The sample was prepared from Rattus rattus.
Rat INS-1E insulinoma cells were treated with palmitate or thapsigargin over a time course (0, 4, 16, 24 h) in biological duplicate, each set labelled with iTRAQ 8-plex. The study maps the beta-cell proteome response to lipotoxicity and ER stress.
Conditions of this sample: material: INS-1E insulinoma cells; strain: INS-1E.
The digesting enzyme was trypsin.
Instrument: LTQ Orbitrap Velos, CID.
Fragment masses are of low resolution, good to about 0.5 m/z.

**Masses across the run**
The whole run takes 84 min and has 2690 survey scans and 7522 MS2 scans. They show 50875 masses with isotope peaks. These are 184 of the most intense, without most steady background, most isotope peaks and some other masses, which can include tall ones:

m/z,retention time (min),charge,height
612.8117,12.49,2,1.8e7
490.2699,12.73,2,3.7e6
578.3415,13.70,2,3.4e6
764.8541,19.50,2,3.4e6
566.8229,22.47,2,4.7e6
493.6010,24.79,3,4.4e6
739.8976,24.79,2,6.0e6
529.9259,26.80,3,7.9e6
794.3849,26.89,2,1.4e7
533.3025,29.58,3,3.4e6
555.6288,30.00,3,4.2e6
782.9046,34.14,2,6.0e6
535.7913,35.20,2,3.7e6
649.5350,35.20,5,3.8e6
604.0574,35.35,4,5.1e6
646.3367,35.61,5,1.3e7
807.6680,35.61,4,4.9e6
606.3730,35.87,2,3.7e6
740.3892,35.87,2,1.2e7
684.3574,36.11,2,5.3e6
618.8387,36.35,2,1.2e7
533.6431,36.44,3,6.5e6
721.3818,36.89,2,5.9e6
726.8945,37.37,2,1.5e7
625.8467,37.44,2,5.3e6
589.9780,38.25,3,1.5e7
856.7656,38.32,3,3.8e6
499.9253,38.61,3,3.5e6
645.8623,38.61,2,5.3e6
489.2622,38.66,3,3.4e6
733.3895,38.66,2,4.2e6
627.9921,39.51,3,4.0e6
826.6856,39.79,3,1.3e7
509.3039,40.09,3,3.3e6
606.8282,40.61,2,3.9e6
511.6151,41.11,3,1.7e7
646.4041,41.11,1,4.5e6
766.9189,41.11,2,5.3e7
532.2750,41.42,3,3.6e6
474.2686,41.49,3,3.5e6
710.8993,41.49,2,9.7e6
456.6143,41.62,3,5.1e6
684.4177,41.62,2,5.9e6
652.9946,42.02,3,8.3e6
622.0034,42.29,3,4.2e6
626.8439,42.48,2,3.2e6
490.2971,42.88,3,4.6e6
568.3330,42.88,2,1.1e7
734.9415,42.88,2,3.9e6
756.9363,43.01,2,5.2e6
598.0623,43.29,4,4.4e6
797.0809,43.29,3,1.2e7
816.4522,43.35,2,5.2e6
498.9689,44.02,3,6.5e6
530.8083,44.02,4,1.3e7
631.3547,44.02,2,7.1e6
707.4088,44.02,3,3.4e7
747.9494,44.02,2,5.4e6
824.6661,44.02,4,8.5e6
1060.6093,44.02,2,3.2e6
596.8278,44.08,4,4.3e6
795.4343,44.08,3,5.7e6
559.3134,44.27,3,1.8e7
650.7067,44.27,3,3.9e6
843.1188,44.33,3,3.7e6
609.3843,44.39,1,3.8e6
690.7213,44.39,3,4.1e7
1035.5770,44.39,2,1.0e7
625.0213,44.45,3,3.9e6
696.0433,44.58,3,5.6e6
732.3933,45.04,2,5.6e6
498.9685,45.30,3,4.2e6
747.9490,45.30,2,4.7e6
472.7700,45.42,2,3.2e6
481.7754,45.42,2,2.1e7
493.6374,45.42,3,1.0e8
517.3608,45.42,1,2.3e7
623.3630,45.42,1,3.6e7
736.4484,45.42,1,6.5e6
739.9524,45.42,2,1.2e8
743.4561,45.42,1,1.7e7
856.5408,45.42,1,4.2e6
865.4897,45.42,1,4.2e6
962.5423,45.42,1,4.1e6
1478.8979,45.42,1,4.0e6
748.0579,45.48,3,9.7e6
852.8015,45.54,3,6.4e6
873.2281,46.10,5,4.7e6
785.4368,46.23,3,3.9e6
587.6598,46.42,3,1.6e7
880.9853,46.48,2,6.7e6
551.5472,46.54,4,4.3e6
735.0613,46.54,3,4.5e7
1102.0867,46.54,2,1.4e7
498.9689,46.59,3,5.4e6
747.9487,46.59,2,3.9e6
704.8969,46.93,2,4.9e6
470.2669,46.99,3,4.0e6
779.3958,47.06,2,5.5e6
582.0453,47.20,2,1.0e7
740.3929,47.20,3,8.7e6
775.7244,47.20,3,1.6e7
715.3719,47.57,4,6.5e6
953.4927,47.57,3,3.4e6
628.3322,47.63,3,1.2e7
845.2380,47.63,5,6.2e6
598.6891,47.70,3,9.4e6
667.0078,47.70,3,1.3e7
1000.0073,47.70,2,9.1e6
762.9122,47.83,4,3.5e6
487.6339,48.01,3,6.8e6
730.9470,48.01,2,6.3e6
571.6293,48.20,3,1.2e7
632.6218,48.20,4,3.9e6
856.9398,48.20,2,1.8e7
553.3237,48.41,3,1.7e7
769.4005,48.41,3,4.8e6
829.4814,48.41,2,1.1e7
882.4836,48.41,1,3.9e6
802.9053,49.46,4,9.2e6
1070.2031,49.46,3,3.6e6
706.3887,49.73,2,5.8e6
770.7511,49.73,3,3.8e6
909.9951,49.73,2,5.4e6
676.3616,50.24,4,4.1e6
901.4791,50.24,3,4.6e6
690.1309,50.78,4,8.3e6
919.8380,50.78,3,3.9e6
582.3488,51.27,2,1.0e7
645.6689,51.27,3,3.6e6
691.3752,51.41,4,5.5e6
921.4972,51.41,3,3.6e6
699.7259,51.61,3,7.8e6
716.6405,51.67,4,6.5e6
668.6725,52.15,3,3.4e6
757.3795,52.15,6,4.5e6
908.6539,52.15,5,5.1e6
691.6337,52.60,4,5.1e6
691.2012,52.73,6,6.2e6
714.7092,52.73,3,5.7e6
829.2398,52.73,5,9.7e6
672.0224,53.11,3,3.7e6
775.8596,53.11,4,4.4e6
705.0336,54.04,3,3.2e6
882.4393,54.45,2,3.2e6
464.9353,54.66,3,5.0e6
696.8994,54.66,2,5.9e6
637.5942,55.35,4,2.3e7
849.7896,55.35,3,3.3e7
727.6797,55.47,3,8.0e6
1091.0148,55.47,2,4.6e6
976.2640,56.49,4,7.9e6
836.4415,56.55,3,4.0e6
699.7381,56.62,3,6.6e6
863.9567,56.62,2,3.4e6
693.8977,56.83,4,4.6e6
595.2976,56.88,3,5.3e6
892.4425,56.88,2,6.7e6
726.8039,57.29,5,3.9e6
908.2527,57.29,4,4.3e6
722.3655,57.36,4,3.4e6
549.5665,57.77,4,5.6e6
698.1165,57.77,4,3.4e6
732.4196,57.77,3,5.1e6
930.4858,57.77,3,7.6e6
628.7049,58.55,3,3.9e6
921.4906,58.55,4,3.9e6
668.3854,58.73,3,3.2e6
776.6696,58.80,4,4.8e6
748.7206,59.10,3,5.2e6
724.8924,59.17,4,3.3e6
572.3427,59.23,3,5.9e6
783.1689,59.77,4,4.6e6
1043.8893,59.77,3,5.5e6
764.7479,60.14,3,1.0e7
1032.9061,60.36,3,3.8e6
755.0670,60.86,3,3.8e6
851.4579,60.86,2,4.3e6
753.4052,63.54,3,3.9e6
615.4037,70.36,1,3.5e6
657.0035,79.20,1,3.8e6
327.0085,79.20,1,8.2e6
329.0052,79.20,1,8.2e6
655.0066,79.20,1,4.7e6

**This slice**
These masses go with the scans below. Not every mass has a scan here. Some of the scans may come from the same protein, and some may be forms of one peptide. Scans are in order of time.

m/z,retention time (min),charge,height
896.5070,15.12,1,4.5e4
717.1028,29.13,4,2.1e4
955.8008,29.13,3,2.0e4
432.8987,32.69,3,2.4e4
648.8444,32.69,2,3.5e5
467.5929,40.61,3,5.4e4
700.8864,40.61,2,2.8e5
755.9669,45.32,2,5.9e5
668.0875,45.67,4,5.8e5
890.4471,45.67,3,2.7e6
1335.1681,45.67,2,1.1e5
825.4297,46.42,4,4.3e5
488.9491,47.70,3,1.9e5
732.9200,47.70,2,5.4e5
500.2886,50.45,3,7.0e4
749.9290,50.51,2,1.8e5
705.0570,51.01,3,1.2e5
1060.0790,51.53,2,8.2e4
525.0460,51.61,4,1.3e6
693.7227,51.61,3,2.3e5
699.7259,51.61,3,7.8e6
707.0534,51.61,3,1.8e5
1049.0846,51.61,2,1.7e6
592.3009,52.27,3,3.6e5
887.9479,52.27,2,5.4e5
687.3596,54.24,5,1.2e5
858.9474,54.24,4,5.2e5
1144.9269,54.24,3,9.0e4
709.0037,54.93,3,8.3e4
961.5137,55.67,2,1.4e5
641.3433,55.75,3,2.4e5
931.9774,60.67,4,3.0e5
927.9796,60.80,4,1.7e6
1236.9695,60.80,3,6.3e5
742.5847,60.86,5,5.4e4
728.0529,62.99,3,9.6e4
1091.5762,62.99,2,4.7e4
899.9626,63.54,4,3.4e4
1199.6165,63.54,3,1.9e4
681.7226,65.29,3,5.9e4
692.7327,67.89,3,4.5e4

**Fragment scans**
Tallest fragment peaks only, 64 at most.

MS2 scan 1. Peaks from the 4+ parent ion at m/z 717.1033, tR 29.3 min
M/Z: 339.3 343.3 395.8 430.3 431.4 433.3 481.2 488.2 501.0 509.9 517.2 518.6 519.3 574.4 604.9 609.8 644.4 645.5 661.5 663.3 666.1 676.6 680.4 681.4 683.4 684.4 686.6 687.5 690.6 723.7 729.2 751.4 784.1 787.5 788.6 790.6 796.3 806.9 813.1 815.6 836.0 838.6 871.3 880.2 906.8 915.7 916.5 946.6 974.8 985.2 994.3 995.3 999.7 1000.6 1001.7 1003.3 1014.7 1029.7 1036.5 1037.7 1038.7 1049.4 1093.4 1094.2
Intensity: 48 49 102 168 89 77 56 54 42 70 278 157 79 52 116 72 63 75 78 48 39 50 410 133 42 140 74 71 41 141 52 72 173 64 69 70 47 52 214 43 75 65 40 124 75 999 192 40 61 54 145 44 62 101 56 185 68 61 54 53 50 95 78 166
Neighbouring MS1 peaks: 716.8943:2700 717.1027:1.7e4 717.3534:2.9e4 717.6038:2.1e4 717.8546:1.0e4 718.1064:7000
Matched peaks: 343.3: y3, 430.3: y4, 517.2: y5, 680.4: y6, 751.4: y7, 1036.5: y10, 1003.3: y21(2+), 661.5: b3, 790.6: b4, 395.8: b4(2+), 880.2: b15(2+), 915.7: b16(2+), 784.1: b21(3+), 813.1: b22(3+), 994.3: y21-H2O(2+), 604.9: y12(2+) or b16-H2O(3+), 681.4: y6 13C
Putative IDs:
  (ac)-ADK(itraq8)EAGGGDAGPRETAPTSAYSSPAR (99%)
Source protein: Heat shock protein family A (Hsp70) member 12A (Hspa12a, A0ABK0L380, Rattus norvegicus)

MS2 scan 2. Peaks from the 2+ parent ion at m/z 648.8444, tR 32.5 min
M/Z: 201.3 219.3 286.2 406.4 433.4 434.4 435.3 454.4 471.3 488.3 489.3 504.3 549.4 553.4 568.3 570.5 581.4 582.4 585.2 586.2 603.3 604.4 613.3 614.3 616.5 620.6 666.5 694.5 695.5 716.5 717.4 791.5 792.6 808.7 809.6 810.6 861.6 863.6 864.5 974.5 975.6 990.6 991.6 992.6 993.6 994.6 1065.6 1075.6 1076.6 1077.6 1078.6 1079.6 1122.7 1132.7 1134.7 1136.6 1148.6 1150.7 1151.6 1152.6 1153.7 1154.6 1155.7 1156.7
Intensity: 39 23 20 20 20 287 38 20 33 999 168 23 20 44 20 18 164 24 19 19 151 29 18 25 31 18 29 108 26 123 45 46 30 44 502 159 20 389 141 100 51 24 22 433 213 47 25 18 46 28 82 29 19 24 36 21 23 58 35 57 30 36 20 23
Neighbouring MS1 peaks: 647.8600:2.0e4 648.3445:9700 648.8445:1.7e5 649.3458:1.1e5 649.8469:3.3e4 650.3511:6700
Matched peaks: 488.3: y5, 603.3: y6, 716.5: y7, 863.6: y8, 434.4: b1, 581.4: b2, 694.5: b3, 809.6: b4, 994.6: b6, 1065.6: b7, 1122.7: b8, 286.2: y3-NH3, 471.3: y5-NH3, 791.5: b4-H2O, 406.4: a1, 553.4: a2, 666.5: a3, 435.3: b1 13C, 489.3: y5 13C, 582.4: b2 13C, 604.4: y6 13C, 695.5: b3 13C, 717.4: y7 13C, 792.6: b4-H2O 13C, 810.6: b4 13C, 864.5: y8 13C
Putative IDs:
  (itraq8)-EFIDGQAGR (99%)
Source protein: Nesprin-2 (Syne2, A0A8I5ZNW6, Rattus norvegicus)

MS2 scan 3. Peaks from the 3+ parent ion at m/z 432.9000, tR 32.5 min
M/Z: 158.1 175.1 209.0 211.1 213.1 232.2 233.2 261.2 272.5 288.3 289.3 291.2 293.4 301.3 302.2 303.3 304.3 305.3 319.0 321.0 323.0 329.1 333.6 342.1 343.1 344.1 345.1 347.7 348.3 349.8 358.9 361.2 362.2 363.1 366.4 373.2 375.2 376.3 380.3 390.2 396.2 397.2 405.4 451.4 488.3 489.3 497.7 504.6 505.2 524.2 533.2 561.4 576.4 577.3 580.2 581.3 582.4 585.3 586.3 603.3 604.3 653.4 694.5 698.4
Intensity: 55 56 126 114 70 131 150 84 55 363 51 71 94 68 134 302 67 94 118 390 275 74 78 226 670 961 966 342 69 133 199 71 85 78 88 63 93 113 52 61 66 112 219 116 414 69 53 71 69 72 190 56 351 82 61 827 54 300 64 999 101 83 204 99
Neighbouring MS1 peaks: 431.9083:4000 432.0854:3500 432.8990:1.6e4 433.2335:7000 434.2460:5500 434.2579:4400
The same neutral mass as scan 2, in a different charge state and at about the same time. Shared peaks include that scan's b2, b3, y5 and y6.
Matched peaks: 175.1: y1, 232.2: y2, 303.3: y3, 488.3: y5, 603.3: y6, 302.2: y6(2+), 358.9: y7(2+), 581.3: b2, 694.5: b3, 405.4: b4(2+), 158.1: y1-NH3, 698.4: y7-H2O, 489.3: y5 13C, 582.4: b2 13C, 604.3: y6 13C
Putative IDs:
  (itraq8)-EFIDGQAGR (99%)
Source protein: Nesprin-2 (Syne2, A0A8I5ZNW6, Rattus norvegicus)

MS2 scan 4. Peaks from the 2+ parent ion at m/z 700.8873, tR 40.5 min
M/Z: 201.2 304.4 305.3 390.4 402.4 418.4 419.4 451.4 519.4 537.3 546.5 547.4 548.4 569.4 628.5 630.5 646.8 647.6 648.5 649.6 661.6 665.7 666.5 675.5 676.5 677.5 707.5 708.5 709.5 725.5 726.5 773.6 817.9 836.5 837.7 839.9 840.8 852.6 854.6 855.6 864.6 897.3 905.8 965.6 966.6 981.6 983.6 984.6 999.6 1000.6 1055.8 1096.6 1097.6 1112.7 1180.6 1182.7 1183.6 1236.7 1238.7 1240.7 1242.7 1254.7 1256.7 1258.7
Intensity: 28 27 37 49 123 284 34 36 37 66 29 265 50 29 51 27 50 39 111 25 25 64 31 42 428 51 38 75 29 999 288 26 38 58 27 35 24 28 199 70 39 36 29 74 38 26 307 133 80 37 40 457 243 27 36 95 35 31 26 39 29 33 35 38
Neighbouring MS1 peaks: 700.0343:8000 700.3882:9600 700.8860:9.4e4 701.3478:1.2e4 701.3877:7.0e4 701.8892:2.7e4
Matched peaks: 402.4: y3, 628.5: y5, 725.5: y6, 854.6: y7, 983.6: y8, 418.4: b1, 547.4: b2, 676.5: b3, 773.6: b4, 999.6: b6, 1112.7: b7, 707.5: y6-H2O, 708.5: y6-NH3, 836.5: y7-H2O, 965.6: y8-H2O, 852.6: b5-H2O, 981.6: b6-H2O, 390.4: a1, 519.4: a2, 648.5: a3, 419.4: b1 13C, 548.4: b2 13C, 677.5: b3 13C, 709.5: y6-NH3 13C, 726.5: y6 13C, 837.7: y7-H2O 13C, 855.6: y7 13C, 984.6: y8 13C, 1000.6: b6 13C
Putative IDs:
  (itraq8)-LEEPPELNR (99%)
Source protein: Interferon regulatory factor 2 binding protein 2 (Irf2bp2, A0A8I5ZR43, Rattus norvegicus)

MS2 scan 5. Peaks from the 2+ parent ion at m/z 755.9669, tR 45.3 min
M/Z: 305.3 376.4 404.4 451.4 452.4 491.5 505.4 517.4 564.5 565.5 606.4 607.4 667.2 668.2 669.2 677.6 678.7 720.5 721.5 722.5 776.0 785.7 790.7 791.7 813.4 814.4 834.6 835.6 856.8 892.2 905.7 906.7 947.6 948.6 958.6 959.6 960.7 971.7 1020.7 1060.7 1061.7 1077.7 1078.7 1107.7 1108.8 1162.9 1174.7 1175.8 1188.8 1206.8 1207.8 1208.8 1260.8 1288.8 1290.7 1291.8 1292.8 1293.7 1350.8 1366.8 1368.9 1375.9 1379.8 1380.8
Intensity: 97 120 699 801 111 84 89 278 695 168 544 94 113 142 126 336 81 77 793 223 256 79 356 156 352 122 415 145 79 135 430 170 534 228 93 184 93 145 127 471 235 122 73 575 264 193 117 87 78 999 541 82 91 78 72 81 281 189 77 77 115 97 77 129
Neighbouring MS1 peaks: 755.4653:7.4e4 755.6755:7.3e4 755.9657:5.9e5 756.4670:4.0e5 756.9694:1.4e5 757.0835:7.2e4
Matched peaks: 451.4: y1, 564.5: y2, 677.6: y3, 790.7: y4, 905.7: y5, 1020.7: y6, 1107.7: y7, 404.4: b1, 491.5: b2, 606.4: b3, 721.5: b4, 834.6: b5, 947.6: b6, 1060.7: b7, 376.4: a1, 452.4: y1 13C, 565.5: y2 13C, 607.4: b3 13C, 678.7: y3 13C, 722.5: b4 13C, 791.7: y4 13C, 835.6: b5 13C, 906.7: y5 13C, 948.6: b6 13C, 1061.7: b7 13C, 1108.8: y7 13C
Putative IDs:
  (itraq8)-VSDDIIIK(itraq8) (99%)
Source protein: Plastin 1 (Pls1, A0A0G2QC04, Rattus norvegicus)

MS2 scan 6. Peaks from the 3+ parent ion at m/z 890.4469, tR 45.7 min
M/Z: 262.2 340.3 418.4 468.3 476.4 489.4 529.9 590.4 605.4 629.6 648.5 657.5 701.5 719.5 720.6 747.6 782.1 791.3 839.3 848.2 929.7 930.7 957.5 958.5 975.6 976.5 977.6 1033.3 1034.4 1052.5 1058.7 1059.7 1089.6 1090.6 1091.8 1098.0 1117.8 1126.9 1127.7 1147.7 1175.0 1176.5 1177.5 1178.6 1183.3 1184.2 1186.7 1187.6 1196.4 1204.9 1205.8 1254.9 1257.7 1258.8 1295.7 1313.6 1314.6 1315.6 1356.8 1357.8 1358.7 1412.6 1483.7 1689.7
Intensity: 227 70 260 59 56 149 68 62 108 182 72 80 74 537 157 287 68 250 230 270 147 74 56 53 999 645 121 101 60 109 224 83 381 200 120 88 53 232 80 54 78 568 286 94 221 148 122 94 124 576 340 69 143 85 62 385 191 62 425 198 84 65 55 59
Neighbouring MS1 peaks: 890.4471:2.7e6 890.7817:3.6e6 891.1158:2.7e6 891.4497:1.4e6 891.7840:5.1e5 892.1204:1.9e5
Matched peaks: 262.2: y2, 476.4: y4, 605.4: y5, 975.6: y9, 1089.6: y10, 1176.5: y11, 1313.6: y12, 657.5: y12(2+), 1412.6: y13, 1483.7: y14, 1126.9: y21(2+), 418.4: b1, 489.4: b2, 590.4: b3, 719.5: b4, 929.7: b6, 1058.7: b7, 529.9: b7(2+), 1186.7: b8, 1257.7: b9, 629.6: b9(2+), 1356.8: b10, 747.6: b11(2+), 791.3: b12(2+), 848.2: b13(2+), 1033.3: b17(2+), 1098.0: b18(2+), 1204.9: b20(2+), 957.5: y9-H2O, 1295.7: y12-H2O, 648.5: y12-H2O(2+), 1117.8: y21-H2O(2+), 701.5: b4-H2O, 782.1: b12-H2O(2+), 839.3: b13-H2O(2+), 720.6: b4 13C, 930.7: b6 13C, 976.5: y9 13C, 1059.7: b7 13C, 1090.6: y10 13C, 1177.5: y11 13C, 1187.6: b8 13C, 1258.8: b9 13C, 1314.6: y12 13C, 1357.8: b10 13C
Putative IDs:
  (itraq8)-LATEPLEQAVHSNPSGEEVDSR (99%)
Source protein: Cysteine--tRNA ligase, cytoplasmic (Cars1, A6HYC6, Rattus norvegicus)

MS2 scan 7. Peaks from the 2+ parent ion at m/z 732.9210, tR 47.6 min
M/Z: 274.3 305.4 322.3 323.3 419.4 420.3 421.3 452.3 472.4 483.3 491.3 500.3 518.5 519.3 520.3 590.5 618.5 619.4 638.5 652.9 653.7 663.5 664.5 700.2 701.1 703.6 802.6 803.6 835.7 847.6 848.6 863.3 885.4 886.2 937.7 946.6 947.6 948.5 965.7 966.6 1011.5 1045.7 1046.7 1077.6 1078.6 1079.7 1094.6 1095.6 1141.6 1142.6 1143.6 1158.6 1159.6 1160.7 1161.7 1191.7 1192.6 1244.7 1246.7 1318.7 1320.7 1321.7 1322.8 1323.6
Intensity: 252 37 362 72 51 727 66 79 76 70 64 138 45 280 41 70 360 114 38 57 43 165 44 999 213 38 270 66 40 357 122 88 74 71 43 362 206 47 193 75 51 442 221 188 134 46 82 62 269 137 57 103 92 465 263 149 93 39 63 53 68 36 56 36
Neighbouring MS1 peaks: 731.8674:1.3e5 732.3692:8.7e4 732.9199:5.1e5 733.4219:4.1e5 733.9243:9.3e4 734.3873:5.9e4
Matched peaks: 274.3: y2, 500.3: y4, 663.5: y5, 847.6: y7, 946.6: y8, 1045.7: y9, 420.3: b1, 519.3: b2, 618.5: b3, 802.6: b5, 965.7: b6, 1191.7: b8, 483.3: y4-NH3, 491.3: a2, 590.5: a3, 703.6: a4, 937.7: a6, 421.3: b1 13C, 520.3: b2 13C, 619.4: b3 13C, 664.5: y5 13C, 803.6: b5 13C, 848.6: y7 13C, 966.6: b6 13C, 1046.7: y9 13C, 1192.6: b8 13C
Putative IDs:
  (itraq8)-DVVLAYPEVR (99%)
Source protein: ATP-dependent RNA helicase A (Dhx9, A0A8I6ABZ7, Rattus norvegicus)

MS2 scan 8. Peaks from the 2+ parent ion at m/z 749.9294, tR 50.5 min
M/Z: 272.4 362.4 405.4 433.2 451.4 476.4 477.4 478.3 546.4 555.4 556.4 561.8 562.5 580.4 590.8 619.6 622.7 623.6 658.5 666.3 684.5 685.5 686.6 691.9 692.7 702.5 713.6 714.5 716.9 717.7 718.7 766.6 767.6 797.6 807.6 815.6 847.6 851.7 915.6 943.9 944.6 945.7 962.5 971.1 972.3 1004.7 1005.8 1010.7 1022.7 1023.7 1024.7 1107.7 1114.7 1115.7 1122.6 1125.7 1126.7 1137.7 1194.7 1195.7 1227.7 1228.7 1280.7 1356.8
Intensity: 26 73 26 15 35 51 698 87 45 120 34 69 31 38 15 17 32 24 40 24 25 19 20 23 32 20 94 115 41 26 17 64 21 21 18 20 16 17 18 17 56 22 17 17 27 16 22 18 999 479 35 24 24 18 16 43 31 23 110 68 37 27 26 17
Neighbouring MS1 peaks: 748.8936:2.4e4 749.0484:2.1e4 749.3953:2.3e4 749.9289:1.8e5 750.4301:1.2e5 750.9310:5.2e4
Matched peaks: 272.4: y2, 555.4: y5, 1022.7: y9, 1137.7: y10, 362.4: b1, 477.4: b2, 815.6: b5, 944.6: b6, 1114.7: b8, 1227.7: b9, 1004.7: y9-H2O, 546.4: a3, 478.3: b2 13C, 945.7: b6 13C, 1023.7: y9 13C, 1115.7: b8 13C, 1228.7: b9 13C
Putative IDs:
  (itraq8)-GDPQLEGLIPR (99%)
Source protein: Kinesin-like protein KIFC1 (Kifc1, Q5XI63, Rattus norvegicus)

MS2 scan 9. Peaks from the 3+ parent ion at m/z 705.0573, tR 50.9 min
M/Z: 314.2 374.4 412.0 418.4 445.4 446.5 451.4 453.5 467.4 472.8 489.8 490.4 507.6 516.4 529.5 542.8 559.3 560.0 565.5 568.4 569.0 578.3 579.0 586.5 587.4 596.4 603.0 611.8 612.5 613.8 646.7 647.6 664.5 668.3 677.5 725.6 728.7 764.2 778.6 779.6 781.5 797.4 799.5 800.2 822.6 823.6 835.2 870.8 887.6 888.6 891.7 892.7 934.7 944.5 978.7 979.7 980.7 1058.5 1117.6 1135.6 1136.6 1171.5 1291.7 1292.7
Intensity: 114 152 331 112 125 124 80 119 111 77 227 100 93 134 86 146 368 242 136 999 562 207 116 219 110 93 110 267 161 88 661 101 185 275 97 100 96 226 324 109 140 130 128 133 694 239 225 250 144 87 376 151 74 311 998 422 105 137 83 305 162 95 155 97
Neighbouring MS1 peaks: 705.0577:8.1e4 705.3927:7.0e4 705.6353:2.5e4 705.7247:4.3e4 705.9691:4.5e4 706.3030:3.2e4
Matched peaks: 451.4: y1, 822.6: y4, 412.0: y4(2+), 1135.6: y7, 568.4: y7(2+), 611.8: y8(2+), 725.6: y11(2+), 418.4: b1, 565.5: b2, 664.5: b3, 778.6: b5, 891.7: b6, 978.7: b7, 489.8: b7(2+), 1291.7: b10, 646.7: b10(2+), 1117.6: y7-H2O, 529.5: b8-H2O(2+), 779.6: b5 13C, 823.6: y4 13C, 892.7: b6 13C, 979.7: b7 13C, 1136.6: y7 13C, 1292.7: b10 13C
Putative IDs:
  (itraq8)-IFVGGLSPDTP(ox)EEK(itraq8) (35%)
Source protein: Heterogeneous nuclear ribonucleoprotein D0 (Hnrnpd, Q9JJ54, Rattus norvegicus), if the peptide is right

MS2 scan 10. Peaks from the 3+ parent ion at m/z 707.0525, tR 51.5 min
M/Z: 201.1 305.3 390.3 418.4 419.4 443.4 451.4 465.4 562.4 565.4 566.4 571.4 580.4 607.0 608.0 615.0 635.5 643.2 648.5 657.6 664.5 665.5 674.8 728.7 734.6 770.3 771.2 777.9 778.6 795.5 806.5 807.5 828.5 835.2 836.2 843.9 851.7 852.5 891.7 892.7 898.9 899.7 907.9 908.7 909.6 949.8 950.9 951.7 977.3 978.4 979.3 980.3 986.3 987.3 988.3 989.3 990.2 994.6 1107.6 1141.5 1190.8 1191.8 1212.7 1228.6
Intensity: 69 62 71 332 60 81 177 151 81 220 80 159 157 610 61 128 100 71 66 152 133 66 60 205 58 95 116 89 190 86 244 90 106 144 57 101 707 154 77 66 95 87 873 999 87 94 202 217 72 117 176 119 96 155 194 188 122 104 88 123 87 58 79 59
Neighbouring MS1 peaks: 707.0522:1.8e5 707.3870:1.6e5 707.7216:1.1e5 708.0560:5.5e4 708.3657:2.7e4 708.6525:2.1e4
Matched peaks: 451.4: y1, 580.4: y2, 806.5: y4, 1141.5: y7, 571.4: y7(2+), 1228.6: y8, 615.0: y8(2+), 728.7: y11(2+), 777.9: y12(2+), 851.7: y13(2+), 418.4: b1, 565.4: b2, 664.5: b3, 891.7: b6, 1212.7: b9, 607.0: b9(2+), 657.6: b10(2+), 835.2: b13(2+), 648.5: b10-H2O(2+), 390.3: a1, 562.4: y2-H2O or y7-H2O(2+), 419.4: b1 13C, 566.4: b2 13C, 665.5: b3 13C, 807.5: y4 13C
Putative IDs:
  (itraq8)-IFVGGLSPDTPEEK(itraq8) plus a sodium ion in place of a proton (+21.982 Da), site not determined (90%)
Source protein: Heterogeneous nuclear ribonucleoprotein D0 (Hnrnpd, Q9JJ54, Rattus norvegicus)

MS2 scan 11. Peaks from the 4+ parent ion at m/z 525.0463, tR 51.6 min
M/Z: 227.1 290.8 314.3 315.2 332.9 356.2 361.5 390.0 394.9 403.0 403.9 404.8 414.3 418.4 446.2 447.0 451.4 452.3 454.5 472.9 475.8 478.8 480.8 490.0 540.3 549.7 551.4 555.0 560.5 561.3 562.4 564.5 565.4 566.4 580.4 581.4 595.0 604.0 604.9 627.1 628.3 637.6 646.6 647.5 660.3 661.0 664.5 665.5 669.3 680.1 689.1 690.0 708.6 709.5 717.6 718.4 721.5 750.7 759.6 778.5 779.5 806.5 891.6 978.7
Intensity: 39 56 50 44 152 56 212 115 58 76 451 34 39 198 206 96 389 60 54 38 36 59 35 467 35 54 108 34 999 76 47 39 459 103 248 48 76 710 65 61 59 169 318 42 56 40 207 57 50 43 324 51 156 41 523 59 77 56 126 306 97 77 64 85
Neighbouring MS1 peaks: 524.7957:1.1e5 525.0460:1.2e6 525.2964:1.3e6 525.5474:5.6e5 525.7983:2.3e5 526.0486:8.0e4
Against scan 10, this peptide measures about 21.98 Da lighter. Recurring here: scan 10's b1, b2, b3, b6, y1, y2 and y4. Moved by the same mass, divided by the ion's charge: that scan's b10(2+) to 646.6, y7(2+) to 560.5, y8(2+) to 604.0, y11(2+) to 717.6.
Matched peaks: 451.4: y1, 580.4: y2, 290.8: y2(2+), 806.5: y4, 403.9: y4(2+), 560.5: y7(2+), 604.0: y8(2+), 689.1: y10(2+), 717.6: y11(2+), 418.4: b1, 565.4: b2, 664.5: b3, 332.9: b3(2+), 721.5: b4, 361.5: b4(2+), 778.5: b5, 390.0: b5(2+), 891.6: b6, 978.7: b7, 490.0: b7(2+), 646.6: b10(2+), 759.6: b12(2+), 551.4: y7-H2O(2+), 708.6: y11-H2O(2+), 637.6: b10-H2O(2+), 452.3: y1 13C, 566.4: b2 13C, 581.4: y2 13C, 665.5: b3 13C, 779.5: b5 13C
Putative IDs:
  (itraq8)-IFVGGLSPDTPEEK(itraq8) (99%)
Source protein: Heterogeneous nuclear ribonucleoprotein D0 (Hnrnpd, Q9JJ54, Rattus norvegicus)

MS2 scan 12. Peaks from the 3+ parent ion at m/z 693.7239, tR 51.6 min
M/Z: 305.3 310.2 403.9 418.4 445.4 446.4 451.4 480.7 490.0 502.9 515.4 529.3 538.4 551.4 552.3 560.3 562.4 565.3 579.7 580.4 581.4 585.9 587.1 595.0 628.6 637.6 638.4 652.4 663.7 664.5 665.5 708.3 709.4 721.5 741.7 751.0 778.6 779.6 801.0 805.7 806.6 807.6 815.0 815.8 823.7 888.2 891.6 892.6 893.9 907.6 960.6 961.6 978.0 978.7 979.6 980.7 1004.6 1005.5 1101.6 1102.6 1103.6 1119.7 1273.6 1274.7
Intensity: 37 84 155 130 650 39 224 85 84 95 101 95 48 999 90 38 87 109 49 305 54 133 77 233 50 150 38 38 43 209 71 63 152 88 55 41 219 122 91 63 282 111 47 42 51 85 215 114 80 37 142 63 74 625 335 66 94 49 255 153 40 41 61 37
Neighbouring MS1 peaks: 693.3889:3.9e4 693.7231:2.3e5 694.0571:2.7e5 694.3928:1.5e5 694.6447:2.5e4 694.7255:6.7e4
Matched peaks: none made
Putative IDs: unknown

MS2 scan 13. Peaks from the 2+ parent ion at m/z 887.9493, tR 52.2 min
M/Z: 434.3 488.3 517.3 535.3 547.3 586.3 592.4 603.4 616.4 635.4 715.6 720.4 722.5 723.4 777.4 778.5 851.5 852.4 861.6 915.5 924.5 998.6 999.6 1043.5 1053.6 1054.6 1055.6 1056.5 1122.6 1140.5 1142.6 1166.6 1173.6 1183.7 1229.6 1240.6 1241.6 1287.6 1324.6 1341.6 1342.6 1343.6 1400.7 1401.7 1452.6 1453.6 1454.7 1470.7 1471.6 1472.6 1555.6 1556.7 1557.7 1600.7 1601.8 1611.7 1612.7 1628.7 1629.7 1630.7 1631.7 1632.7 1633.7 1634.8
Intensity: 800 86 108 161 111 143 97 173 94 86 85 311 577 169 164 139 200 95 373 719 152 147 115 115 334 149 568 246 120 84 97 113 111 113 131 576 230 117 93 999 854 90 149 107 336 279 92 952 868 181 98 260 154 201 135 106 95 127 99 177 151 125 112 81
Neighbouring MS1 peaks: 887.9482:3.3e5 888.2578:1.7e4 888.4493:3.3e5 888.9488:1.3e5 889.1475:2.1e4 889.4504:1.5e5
Matched peaks: 488.3: y4, 635.4: y5, 722.5: y6, 851.5: y7, 998.6: y8, 1055.6: y9, 1183.7: y10, 1240.6: y11, 1341.6: y12, 434.3: b1, 535.3: b2, 720.4: b4, 777.4: b5, 924.5: b6, 1053.6: b7, 1140.5: b8, 1287.6: b9, 1400.7: b10, 1600.7: b12, 1166.6: y10-NH3, 517.3: b2-H2O, 1122.6: b8-H2O, 592.4: b3 or y10(2+), 723.4: y6 13C, 852.4: y7 13C, 999.6: y8 13C, 1054.6: b7 13C, 1056.5: y9 13C, 1241.6: y11 13C, 1342.6: y12 13C, 1401.7: b10 13C, 1601.8: b12 13C
Putative IDs:
  (itraq8)-ETGQGFESFLAER (99%)
Source protein: RNA helicase (Mov10, A6K3P8, Rattus norvegicus)

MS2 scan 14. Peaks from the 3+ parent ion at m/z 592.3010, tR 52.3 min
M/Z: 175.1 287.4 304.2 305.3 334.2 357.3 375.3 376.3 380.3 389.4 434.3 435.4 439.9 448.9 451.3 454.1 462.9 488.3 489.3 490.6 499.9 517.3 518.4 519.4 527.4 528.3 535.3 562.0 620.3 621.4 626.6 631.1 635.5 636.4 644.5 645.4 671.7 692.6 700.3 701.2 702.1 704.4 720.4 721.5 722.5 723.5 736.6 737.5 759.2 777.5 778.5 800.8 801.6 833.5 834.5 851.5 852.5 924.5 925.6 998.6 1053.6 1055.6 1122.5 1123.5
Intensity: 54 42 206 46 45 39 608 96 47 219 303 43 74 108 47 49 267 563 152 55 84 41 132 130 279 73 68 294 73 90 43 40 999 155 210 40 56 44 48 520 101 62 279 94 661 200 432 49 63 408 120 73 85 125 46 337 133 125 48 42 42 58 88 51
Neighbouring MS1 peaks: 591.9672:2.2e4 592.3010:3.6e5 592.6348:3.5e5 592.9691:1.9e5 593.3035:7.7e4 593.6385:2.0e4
The same neutral mass as scan 13, in a different charge state and at about the same time. Shared peaks include that scan's b6, b7, y4, y5, y6, y7, y8 and y9.
Matched peaks: 175.1: y1, 304.2: y2, 375.3: y3, 488.3: y4, 635.5: y5, 722.5: y6, 851.5: y7, 998.6: y8, 499.9: y8(2+), 1055.6: y9, 671.7: y12(2+), 434.3: b1, 535.3: b2, 720.4: b4, 777.5: b5, 389.4: b5(2+), 924.5: b6, 462.9: b6(2+), 1053.6: b7, 527.4: b7(2+), 644.5: b9(2+), 701.2: b10(2+), 736.6: b11(2+), 357.3: y3-H2O, 833.5: y7-H2O, 517.3: b2-H2O, 518.4: b7-H2O(2+), 1122.5: b8-H2O, 562.0: b8-H2O(2+), 376.3: y3 13C, 435.4: b1 13C, 489.3: y4 13C, 636.4: y5 13C, 721.5: b4 13C, 723.5: y6 13C, 778.5: b5 13C, 834.5: y7-H2O 13C, 852.5: y7 13C, 925.6: b6 13C, 1123.5: b8-H2O 13C
Putative IDs:
  (itraq8)-ETGQGFESFLAER (99%)
Source protein: RNA helicase (Mov10, A6K3P8, Rattus norvegicus)

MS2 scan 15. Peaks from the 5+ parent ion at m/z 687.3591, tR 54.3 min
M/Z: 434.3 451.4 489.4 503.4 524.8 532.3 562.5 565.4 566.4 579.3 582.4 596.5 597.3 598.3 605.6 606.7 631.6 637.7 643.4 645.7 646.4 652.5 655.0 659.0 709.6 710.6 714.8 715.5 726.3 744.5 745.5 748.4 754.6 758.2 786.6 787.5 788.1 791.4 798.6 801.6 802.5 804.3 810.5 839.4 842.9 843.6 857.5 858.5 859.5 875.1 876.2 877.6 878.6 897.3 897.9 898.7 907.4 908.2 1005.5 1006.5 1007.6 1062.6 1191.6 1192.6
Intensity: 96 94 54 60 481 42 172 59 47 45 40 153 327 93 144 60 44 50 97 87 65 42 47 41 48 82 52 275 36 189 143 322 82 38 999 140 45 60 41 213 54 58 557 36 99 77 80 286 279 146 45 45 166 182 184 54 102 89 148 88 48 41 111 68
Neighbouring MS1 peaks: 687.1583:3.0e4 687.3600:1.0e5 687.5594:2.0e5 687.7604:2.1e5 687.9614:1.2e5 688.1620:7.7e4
Matched peaks: 451.4: y1, 565.4: y2, 786.6: y8(2+), 643.4: y11(3+), 748.4: y14(3+), 897.3: y19(3+), 434.3: b1, 597.3: b2, 744.5: b3, 858.5: b5, 1005.5: b6, 1062.6: b7, 1191.6: b8, 596.5: b8(2+), 710.6: b10(2+), 875.1: b13(2+), 579.3: b2-H2O, 801.6: b12-H2O(2+) or b4, 810.5: b12(2+) or y16(3+), 598.3: b2 13C, 1006.5: b6 13C, 1192.6: b8 13C
Putative IDs:
  (itraq8)-EYFGGFGEVESIELPM(ox)DNK(itraq8)TNK(itraq8) (99%)
Source protein: Heterogeneous nuclear ribonucleoprotein D0 (Hnrnpd, Q9JJ54, Rattus norvegicus)

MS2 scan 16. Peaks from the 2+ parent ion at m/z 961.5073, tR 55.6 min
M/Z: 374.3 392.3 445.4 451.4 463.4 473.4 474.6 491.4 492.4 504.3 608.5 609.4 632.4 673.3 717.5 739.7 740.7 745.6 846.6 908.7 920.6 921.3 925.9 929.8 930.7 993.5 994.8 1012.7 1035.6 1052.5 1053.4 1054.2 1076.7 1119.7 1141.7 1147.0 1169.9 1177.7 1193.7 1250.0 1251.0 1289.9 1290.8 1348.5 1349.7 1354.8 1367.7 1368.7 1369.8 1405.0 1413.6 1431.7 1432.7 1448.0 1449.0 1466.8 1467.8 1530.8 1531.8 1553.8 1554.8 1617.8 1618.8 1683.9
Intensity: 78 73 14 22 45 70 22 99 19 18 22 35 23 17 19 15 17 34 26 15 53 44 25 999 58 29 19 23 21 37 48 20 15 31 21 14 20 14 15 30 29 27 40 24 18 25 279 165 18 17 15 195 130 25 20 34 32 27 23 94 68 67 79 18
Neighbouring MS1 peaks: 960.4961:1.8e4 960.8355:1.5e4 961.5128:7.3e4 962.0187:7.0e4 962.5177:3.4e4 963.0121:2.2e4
Matched peaks: 504.3: y4, 632.4: y5, 745.6: y6, 929.8: y8, 1431.7: y12, 1530.8: y13, 392.3: b1, 491.4: b2, 846.6: b5, 993.5: b6, 1177.7: b8, 1290.8: b9, 1618.8: b12, 473.4: b2-H2O, 463.4: a2, 492.4: b2 13C, 930.7: y8 13C, 1432.7: y12 13C, 1531.8: y13 13C
Putative IDs:
  (itraq8)-SVPEEM(ox)ALLQSLER (90%)
Source protein: Leucine rich repeat containing 40 (Lrrc40, A0A8I6GL58, Rattus norvegicus)

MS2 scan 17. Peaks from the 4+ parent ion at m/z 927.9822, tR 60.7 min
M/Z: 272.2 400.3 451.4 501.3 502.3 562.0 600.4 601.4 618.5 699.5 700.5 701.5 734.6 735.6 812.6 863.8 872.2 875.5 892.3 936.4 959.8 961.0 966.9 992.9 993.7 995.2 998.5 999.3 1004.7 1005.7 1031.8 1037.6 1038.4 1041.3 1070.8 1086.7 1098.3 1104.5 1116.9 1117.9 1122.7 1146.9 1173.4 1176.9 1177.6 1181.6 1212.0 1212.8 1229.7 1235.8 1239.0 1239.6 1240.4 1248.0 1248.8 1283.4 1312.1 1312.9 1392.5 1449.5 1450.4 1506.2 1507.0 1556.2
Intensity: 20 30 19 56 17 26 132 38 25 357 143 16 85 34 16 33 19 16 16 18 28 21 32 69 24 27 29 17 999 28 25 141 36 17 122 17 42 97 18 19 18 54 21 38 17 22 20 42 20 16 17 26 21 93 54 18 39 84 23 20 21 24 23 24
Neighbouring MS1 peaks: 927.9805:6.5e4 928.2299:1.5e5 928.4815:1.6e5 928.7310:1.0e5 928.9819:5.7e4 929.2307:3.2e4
Matched peaks: 272.2: y2, 400.3: y3, 501.3: y4, 600.4: y5, 699.5: y6, 812.6: y7, 1086.7: y9, 734.6: b4, 959.8: b6, 1122.7: b7, 1235.8: b8, 1176.9: b17(2+), 1248.0: b19(2+), 1392.5: b21(2+), 502.3: y4 13C, 601.4: y5 13C, 700.5: y6 13C, 735.6: b4 13C
Putative IDs:
  (itraq8)-TTQVPQYILDDFIQNDRAAEC(cam)NIVVTQPR (99%)
Source protein: ATP-dependent RNA helicase A (Dhx9, A0A8I6ABZ7, Rattus norvegicus)

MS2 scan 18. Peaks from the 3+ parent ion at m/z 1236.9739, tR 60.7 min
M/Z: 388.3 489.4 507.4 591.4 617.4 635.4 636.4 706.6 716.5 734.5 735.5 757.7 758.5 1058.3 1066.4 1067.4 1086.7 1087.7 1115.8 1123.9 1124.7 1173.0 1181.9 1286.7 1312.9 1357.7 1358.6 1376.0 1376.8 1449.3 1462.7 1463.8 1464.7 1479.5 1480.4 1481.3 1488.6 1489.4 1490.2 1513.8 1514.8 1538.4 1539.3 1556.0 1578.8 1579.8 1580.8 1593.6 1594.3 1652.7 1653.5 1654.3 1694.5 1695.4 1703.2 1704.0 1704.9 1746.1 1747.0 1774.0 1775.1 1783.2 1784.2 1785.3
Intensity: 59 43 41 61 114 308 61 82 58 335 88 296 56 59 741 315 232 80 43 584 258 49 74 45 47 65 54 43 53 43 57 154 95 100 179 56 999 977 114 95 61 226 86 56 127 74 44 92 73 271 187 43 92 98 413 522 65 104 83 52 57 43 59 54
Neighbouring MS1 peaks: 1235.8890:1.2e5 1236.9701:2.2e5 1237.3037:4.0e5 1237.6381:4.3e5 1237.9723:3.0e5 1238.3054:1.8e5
Matched peaks: 1086.7: y9, 1286.7: y11, 1357.7: y12, 1513.8: y13, 757.7: y13(2+), 1066.4: y18(2+), 1123.9: y19(2+), 1488.6: y25(2+), 1652.7: y28(2+), 507.4: b2, 635.4: b3, 734.5: b4, 1463.8: b10, 1578.8: b11, 1449.3: b22(2+), 1479.5: y25-H2O(2+), 489.4: b2-H2O, 617.4: b3-H2O, 716.5: b4-H2O, 636.4: b3 13C, 735.5: b4 13C, 1087.7: y9 13C, 1358.6: y12 13C, 1464.7: b10 13C, 1514.8: y13 13C, 1579.8: b11 13C
Putative IDs:
  (itraq8)-TTQVPQYILDDFIQNDRAAEC(cam)NIVVTQPR (90%)
Source protein: ATP-dependent RNA helicase A (Dhx9, A0A8I6ABZ7, Rattus norvegicus)

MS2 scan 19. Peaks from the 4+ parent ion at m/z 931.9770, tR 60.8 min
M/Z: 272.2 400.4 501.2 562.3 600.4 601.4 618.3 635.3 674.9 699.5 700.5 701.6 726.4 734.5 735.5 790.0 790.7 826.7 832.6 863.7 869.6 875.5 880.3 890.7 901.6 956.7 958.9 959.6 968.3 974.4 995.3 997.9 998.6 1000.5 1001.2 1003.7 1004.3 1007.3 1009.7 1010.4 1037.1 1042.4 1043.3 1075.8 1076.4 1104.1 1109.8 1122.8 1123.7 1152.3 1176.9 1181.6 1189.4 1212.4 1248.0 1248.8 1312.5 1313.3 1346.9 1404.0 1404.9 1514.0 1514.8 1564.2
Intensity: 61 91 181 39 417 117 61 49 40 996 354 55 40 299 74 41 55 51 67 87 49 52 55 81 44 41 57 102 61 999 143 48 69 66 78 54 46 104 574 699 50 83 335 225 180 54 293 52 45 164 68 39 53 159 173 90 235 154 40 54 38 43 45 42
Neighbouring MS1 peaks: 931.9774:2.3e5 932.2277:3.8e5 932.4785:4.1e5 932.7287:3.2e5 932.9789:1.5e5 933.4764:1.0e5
Matched peaks: none made
Putative IDs: none found

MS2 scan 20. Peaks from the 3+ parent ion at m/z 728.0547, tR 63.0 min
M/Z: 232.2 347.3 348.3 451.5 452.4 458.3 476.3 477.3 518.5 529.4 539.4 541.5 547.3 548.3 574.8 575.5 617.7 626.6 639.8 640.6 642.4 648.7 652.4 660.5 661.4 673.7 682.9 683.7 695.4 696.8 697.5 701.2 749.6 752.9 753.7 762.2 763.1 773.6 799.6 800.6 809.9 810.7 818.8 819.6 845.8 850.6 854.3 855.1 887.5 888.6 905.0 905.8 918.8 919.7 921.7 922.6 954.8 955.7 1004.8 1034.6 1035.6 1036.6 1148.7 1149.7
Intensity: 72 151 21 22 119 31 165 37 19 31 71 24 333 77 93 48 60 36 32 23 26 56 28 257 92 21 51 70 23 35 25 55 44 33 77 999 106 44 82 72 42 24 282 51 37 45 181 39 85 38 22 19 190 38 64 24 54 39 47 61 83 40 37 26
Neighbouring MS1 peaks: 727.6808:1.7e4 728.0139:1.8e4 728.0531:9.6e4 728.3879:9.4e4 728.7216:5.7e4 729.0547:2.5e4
Matched peaks: 232.2: y2, 347.3: y3, 476.3: y4, 547.3: y5, 660.5: y6, 773.6: y7, 887.5: y8, 1034.6: y9, 452.4: b1, 539.4: b2, 749.6: b4, 850.6: b5, 921.7: b6, 1035.6: b7, 1148.7: b8, 762.2: b11(2+), 818.8: b12(2+), 854.3: b13(2+), 918.8: b14(2+), 458.3: y4-H2O, 529.4: y5-H2O, 642.4: y6-H2O, 477.3: y4 13C, 548.3: y5 13C, 661.4: y6 13C, 888.6: y8 13C, 922.6: b6 13C, 1036.6: b7 13C, 1149.7: b8 13C
Putative IDs:
  (itraq8)-FSPLTANLM(ox)NLLAEN(deam)GR (95%)
Source protein: ATP synthase peripheral stalk subunit OSCP, mitochondrial (Atp5po, Q06647, Rattus norvegicus)

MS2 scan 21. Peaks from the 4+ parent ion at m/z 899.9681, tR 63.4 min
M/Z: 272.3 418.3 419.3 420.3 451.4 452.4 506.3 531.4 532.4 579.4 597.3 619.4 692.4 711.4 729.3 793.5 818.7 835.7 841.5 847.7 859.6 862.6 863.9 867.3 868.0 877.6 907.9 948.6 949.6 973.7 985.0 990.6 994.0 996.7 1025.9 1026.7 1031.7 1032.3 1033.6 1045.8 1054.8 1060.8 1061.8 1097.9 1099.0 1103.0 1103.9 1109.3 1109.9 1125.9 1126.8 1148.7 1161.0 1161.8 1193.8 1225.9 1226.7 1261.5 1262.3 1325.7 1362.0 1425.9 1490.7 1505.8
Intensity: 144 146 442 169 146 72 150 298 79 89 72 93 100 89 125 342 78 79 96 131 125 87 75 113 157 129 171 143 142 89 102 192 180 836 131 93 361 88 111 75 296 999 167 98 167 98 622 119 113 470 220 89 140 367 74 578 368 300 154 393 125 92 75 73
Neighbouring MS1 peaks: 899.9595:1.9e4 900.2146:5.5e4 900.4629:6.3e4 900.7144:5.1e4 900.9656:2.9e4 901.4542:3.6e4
Matched peaks: 272.3: y2, 419.3: y3, 506.3: y4, 619.4: y5, 877.6: y7, 948.6: y8, 692.4: y19(3+), 418.3: b1, 1148.7: b8, 1025.9: b16(2+), 1125.9: b18(2+), 1161.0: b19(2+), 1225.9: b20(2+), 1261.5: b21(2+), 1505.8: b11-NH3, 973.7: a7, 1060.8: y29(3+) or b17(2+), 420.3: y3 13C
Putative IDs:
  (itraq8)-IVGDLAQFM(ox)VQNGLSRAEAEAQAEELSFPR (90%)
Source protein: Pyruvate carboxylase, mitochondrial (Pc, P52873, Rattus norvegicus)

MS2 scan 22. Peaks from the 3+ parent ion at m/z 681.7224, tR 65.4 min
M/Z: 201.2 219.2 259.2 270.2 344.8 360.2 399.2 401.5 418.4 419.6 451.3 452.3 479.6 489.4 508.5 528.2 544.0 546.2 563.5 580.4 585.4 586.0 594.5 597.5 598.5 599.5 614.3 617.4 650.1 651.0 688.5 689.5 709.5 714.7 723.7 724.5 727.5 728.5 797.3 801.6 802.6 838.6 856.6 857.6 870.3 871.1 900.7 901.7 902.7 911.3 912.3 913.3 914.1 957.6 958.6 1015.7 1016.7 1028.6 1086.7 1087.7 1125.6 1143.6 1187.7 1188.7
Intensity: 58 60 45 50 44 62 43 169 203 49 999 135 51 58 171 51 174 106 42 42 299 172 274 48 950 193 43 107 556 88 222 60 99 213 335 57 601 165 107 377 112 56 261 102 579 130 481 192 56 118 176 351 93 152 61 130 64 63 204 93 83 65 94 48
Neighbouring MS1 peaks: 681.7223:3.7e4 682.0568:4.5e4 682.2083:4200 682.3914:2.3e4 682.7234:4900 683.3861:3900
Matched peaks: 451.3: y1, 580.4: y2, 727.5: y3, 856.6: y4, 1086.7: y6, 544.0: y6(2+), 688.5: b3, 344.8: b3(2+), 801.6: b4, 401.5: b4(2+), 957.6: b5, 479.6: b5(2+), 1187.7: b7, 594.5: b7(2+), 563.5: y2-NH3, 709.5: y3-H2O, 838.6: y4-H2O, 650.1: b8-H2O(2+), 723.7: b9-H2O(2+), 797.3: b10(2+) or y10-H2O(2+), 452.3: y1 13C, 689.5: b3 13C, 728.5: y3 13C, 802.6: b4 13C, 857.6: y4 13C, 958.6: b5 13C, 1087.7: y6 13C, 1188.7: b7 13C
Putative IDs:
  (itraq8)-QRVIRMVEM(ox)Q(deam)K(itraq8) (55%)
Source protein: SNW domain-containing protein 1 (Snw1, D4A8G7, Rattus norvegicus), if the peptide is right

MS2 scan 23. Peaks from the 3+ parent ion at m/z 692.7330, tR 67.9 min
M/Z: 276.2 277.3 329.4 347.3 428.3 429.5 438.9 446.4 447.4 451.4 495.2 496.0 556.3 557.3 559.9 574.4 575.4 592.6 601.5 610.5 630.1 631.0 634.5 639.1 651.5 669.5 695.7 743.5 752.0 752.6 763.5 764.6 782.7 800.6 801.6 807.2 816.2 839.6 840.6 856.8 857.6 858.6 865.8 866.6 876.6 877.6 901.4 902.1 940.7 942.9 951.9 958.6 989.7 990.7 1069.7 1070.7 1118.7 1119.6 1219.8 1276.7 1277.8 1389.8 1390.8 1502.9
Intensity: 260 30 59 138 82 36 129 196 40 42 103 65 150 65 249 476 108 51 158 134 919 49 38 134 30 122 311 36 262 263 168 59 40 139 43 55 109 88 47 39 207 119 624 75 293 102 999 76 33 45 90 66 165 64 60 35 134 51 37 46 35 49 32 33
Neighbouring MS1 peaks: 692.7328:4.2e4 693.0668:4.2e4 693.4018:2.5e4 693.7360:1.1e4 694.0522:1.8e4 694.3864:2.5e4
Matched peaks: 276.2: y2, 347.3: y3, 446.4: y4, 574.4: y5, 800.6: y7, 857.6: y8, 958.6: y9, 634.5: b3, 763.5: b4, 876.6: b5, 438.9: b5(2+), 989.7: b6, 1118.7: b7, 559.9: b7(2+), 1219.8: b8, 610.5: b8(2+), 1276.7: b9, 639.1: b9(2+), 1389.8: b10, 695.7: b10(2+), 1502.9: b11, 752.0: b11(2+), 816.2: b12(2+), 865.8: b13(2+), 901.4: b14(2+), 951.9: b15(2+), 428.3: y4-H2O, 556.3: y5-H2O, 669.5: y6-H2O, 839.6: y8-H2O, 940.7: y9-H2O, 1069.7: y10-H2O, 630.1: b9-H2O(2+), 807.2: b12-H2O(2+), 856.8: b13-H2O(2+), 447.4: y4 13C, 557.3: y5-H2O 13C, 575.4: y5 13C, 764.6: b4 13C, 801.6: y7 13C, 858.6: y8 13C, 877.6: b5 13C, 990.7: b6 13C, 1119.6: b7 13C, 1277.8: b9 13C, 1390.8: b10 13C
Putative IDs:
  (itraq8)-TVEELLETGLIQVATR (99%)
Source protein: Kinectin 1 (Ktn1, A0A8I6A4W2, Rattus norvegicus)

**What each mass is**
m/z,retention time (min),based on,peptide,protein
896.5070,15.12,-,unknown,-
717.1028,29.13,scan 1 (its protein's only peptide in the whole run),(ac)-ADK(itraq8)EAGGGDAGPRETAPTSAYSSPAR,Hspa12a (rests on one peptide)
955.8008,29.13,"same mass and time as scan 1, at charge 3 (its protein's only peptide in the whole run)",(ac)-ADK(itraq8)EAGGGDAGPRETAPTSAYSSPAR,Hspa12a (rests on one peptide)
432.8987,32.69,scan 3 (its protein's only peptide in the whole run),(itraq8)-EFIDGQAGR,Syne2 (rests on one peptide)
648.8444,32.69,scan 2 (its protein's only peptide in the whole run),(itraq8)-EFIDGQAGR,Syne2 (rests on one peptide)
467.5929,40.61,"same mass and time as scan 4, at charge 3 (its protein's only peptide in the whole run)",(itraq8)-LEEPPELNR,Irf2bp2 (rests on one peptide)
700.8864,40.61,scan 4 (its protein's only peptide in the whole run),(itraq8)-LEEPPELNR,Irf2bp2 (rests on one peptide)
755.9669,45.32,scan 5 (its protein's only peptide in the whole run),(itraq8)-VSDDIIIK(itraq8),Pls1 (rests on one peptide)
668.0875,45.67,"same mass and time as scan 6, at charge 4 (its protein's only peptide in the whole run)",(itraq8)-LATEPLEQAVHSNPSGEEVDSR,Cars1 (rests on one peptide)
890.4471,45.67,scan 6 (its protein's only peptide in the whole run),(itraq8)-LATEPLEQAVHSNPSGEEVDSR,Cars1 (rests on one peptide)
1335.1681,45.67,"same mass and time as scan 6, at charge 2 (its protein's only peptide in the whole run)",(itraq8)-LATEPLEQAVHSNPSGEEVDSR,Cars1 (rests on one peptide)
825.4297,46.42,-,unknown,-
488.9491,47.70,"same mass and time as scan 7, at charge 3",(itraq8)-DVVLAYPEVR,Dhx9
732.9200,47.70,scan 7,(itraq8)-DVVLAYPEVR,Dhx9
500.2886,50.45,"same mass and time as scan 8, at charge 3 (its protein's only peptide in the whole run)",(itraq8)-GDPQLEGLIPR,Kifc1 (rests on one peptide)
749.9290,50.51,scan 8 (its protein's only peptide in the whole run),(itraq8)-GDPQLEGLIPR,Kifc1 (rests on one peptide)
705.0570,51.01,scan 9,(itraq8)-IFVGGLSPDTP(ox)EEK(itraq8) (only a guess),"Hnrnpd, if the peptide is right"
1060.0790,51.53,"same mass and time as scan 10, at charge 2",(itraq8)-IFVGGLSPDTPEEK(itraq8) with a sodium ion in place of a proton (+21.982 Da) (unlocalised),Hnrnpd
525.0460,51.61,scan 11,(itraq8)-IFVGGLSPDTPEEK(itraq8),Hnrnpd
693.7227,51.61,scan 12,unknown,-
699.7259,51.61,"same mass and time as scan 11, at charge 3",(itraq8)-IFVGGLSPDTPEEK(itraq8),Hnrnpd
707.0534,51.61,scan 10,(itraq8)-IFVGGLSPDTPEEK(itraq8) with a sodium ion in place of a proton (+21.982 Da); the site is not settled,Hnrnpd
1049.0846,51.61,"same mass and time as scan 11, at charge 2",(itraq8)-IFVGGLSPDTPEEK(itraq8),Hnrnpd
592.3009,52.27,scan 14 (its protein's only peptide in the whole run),(itraq8)-ETGQGFESFLAER,Mov10 (rests on one peptide)
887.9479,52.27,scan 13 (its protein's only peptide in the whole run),(itraq8)-ETGQGFESFLAER,Mov10 (rests on one peptide)
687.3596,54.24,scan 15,(itraq8)-EYFGGFGEVESIELPM(ox)DNK(itraq8)TNK(itraq8),Hnrnpd
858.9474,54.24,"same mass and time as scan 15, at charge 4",(itraq8)-EYFGGFGEVESIELPM(ox)DNK(itraq8)TNK(itraq8),Hnrnpd
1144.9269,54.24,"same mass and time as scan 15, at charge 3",(itraq8)-EYFGGFGEVESIELPM(ox)DNK(itraq8)TNK(itraq8),Hnrnpd
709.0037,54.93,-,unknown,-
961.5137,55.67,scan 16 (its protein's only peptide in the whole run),(itraq8)-SVPEEM(ox)ALLQSLER,Lrrc40 (rests on one peptide)
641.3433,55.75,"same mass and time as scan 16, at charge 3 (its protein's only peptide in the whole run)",(itraq8)-SVPEEM(ox)ALLQSLER,Lrrc40 (rests on one peptide)
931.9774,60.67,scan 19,unknown,-
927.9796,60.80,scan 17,(itraq8)-TTQVPQYILDDFIQNDRAAEC(cam)NIVVTQPR,Dhx9
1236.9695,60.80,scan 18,(itraq8)-TTQVPQYILDDFIQNDRAAEC(cam)NIVVTQPR,Dhx9
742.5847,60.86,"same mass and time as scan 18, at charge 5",(itraq8)-TTQVPQYILDDFIQNDRAAEC(cam)NIVVTQPR,Dhx9
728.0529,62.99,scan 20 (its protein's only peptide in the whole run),(itraq8)-FSPLTANLM(ox)NLLAEN(deam)GR,Atp5po (rests on one peptide)
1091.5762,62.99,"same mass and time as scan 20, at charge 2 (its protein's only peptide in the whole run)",(itraq8)-FSPLTANLM(ox)NLLAEN(deam)GR,Atp5po (rests on one peptide)
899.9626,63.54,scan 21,(itraq8)-IVGDLAQFM(ox)VQNGLSRAEAEAQAEELSFPR,Pc
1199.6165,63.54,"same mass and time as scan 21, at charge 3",(itraq8)-IVGDLAQFM(ox)VQNGLSRAEAEAQAEELSFPR,Pc
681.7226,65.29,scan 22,(itraq8)-QRVIRMVEM(ox)Q(deam)K(itraq8) (uncertain),"Snw1, if the peptide is right"
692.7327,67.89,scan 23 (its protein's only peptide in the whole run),(itraq8)-TVEELLETGLIQVATR,Ktn1 (rests on one peptide)

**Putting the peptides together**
- Scans 7, 17 and 18: 2 peptides of ATP-dependent RNA helicase A (Dhx9, A0A8I6ABZ7, Rattus norvegicus). These scans cover residues 421-449 and 532-541 of its 1392 residues.
- Scans 10, 11 and 15: 2 peptides of Heterogeneous nuclear ribonucleoprotein D0 (Hnrnpd, Q9JJ54, Rattus norvegicus). These scans cover residues 182-195 and 198-219 of its 353 residues. Scan 9 may belong here too.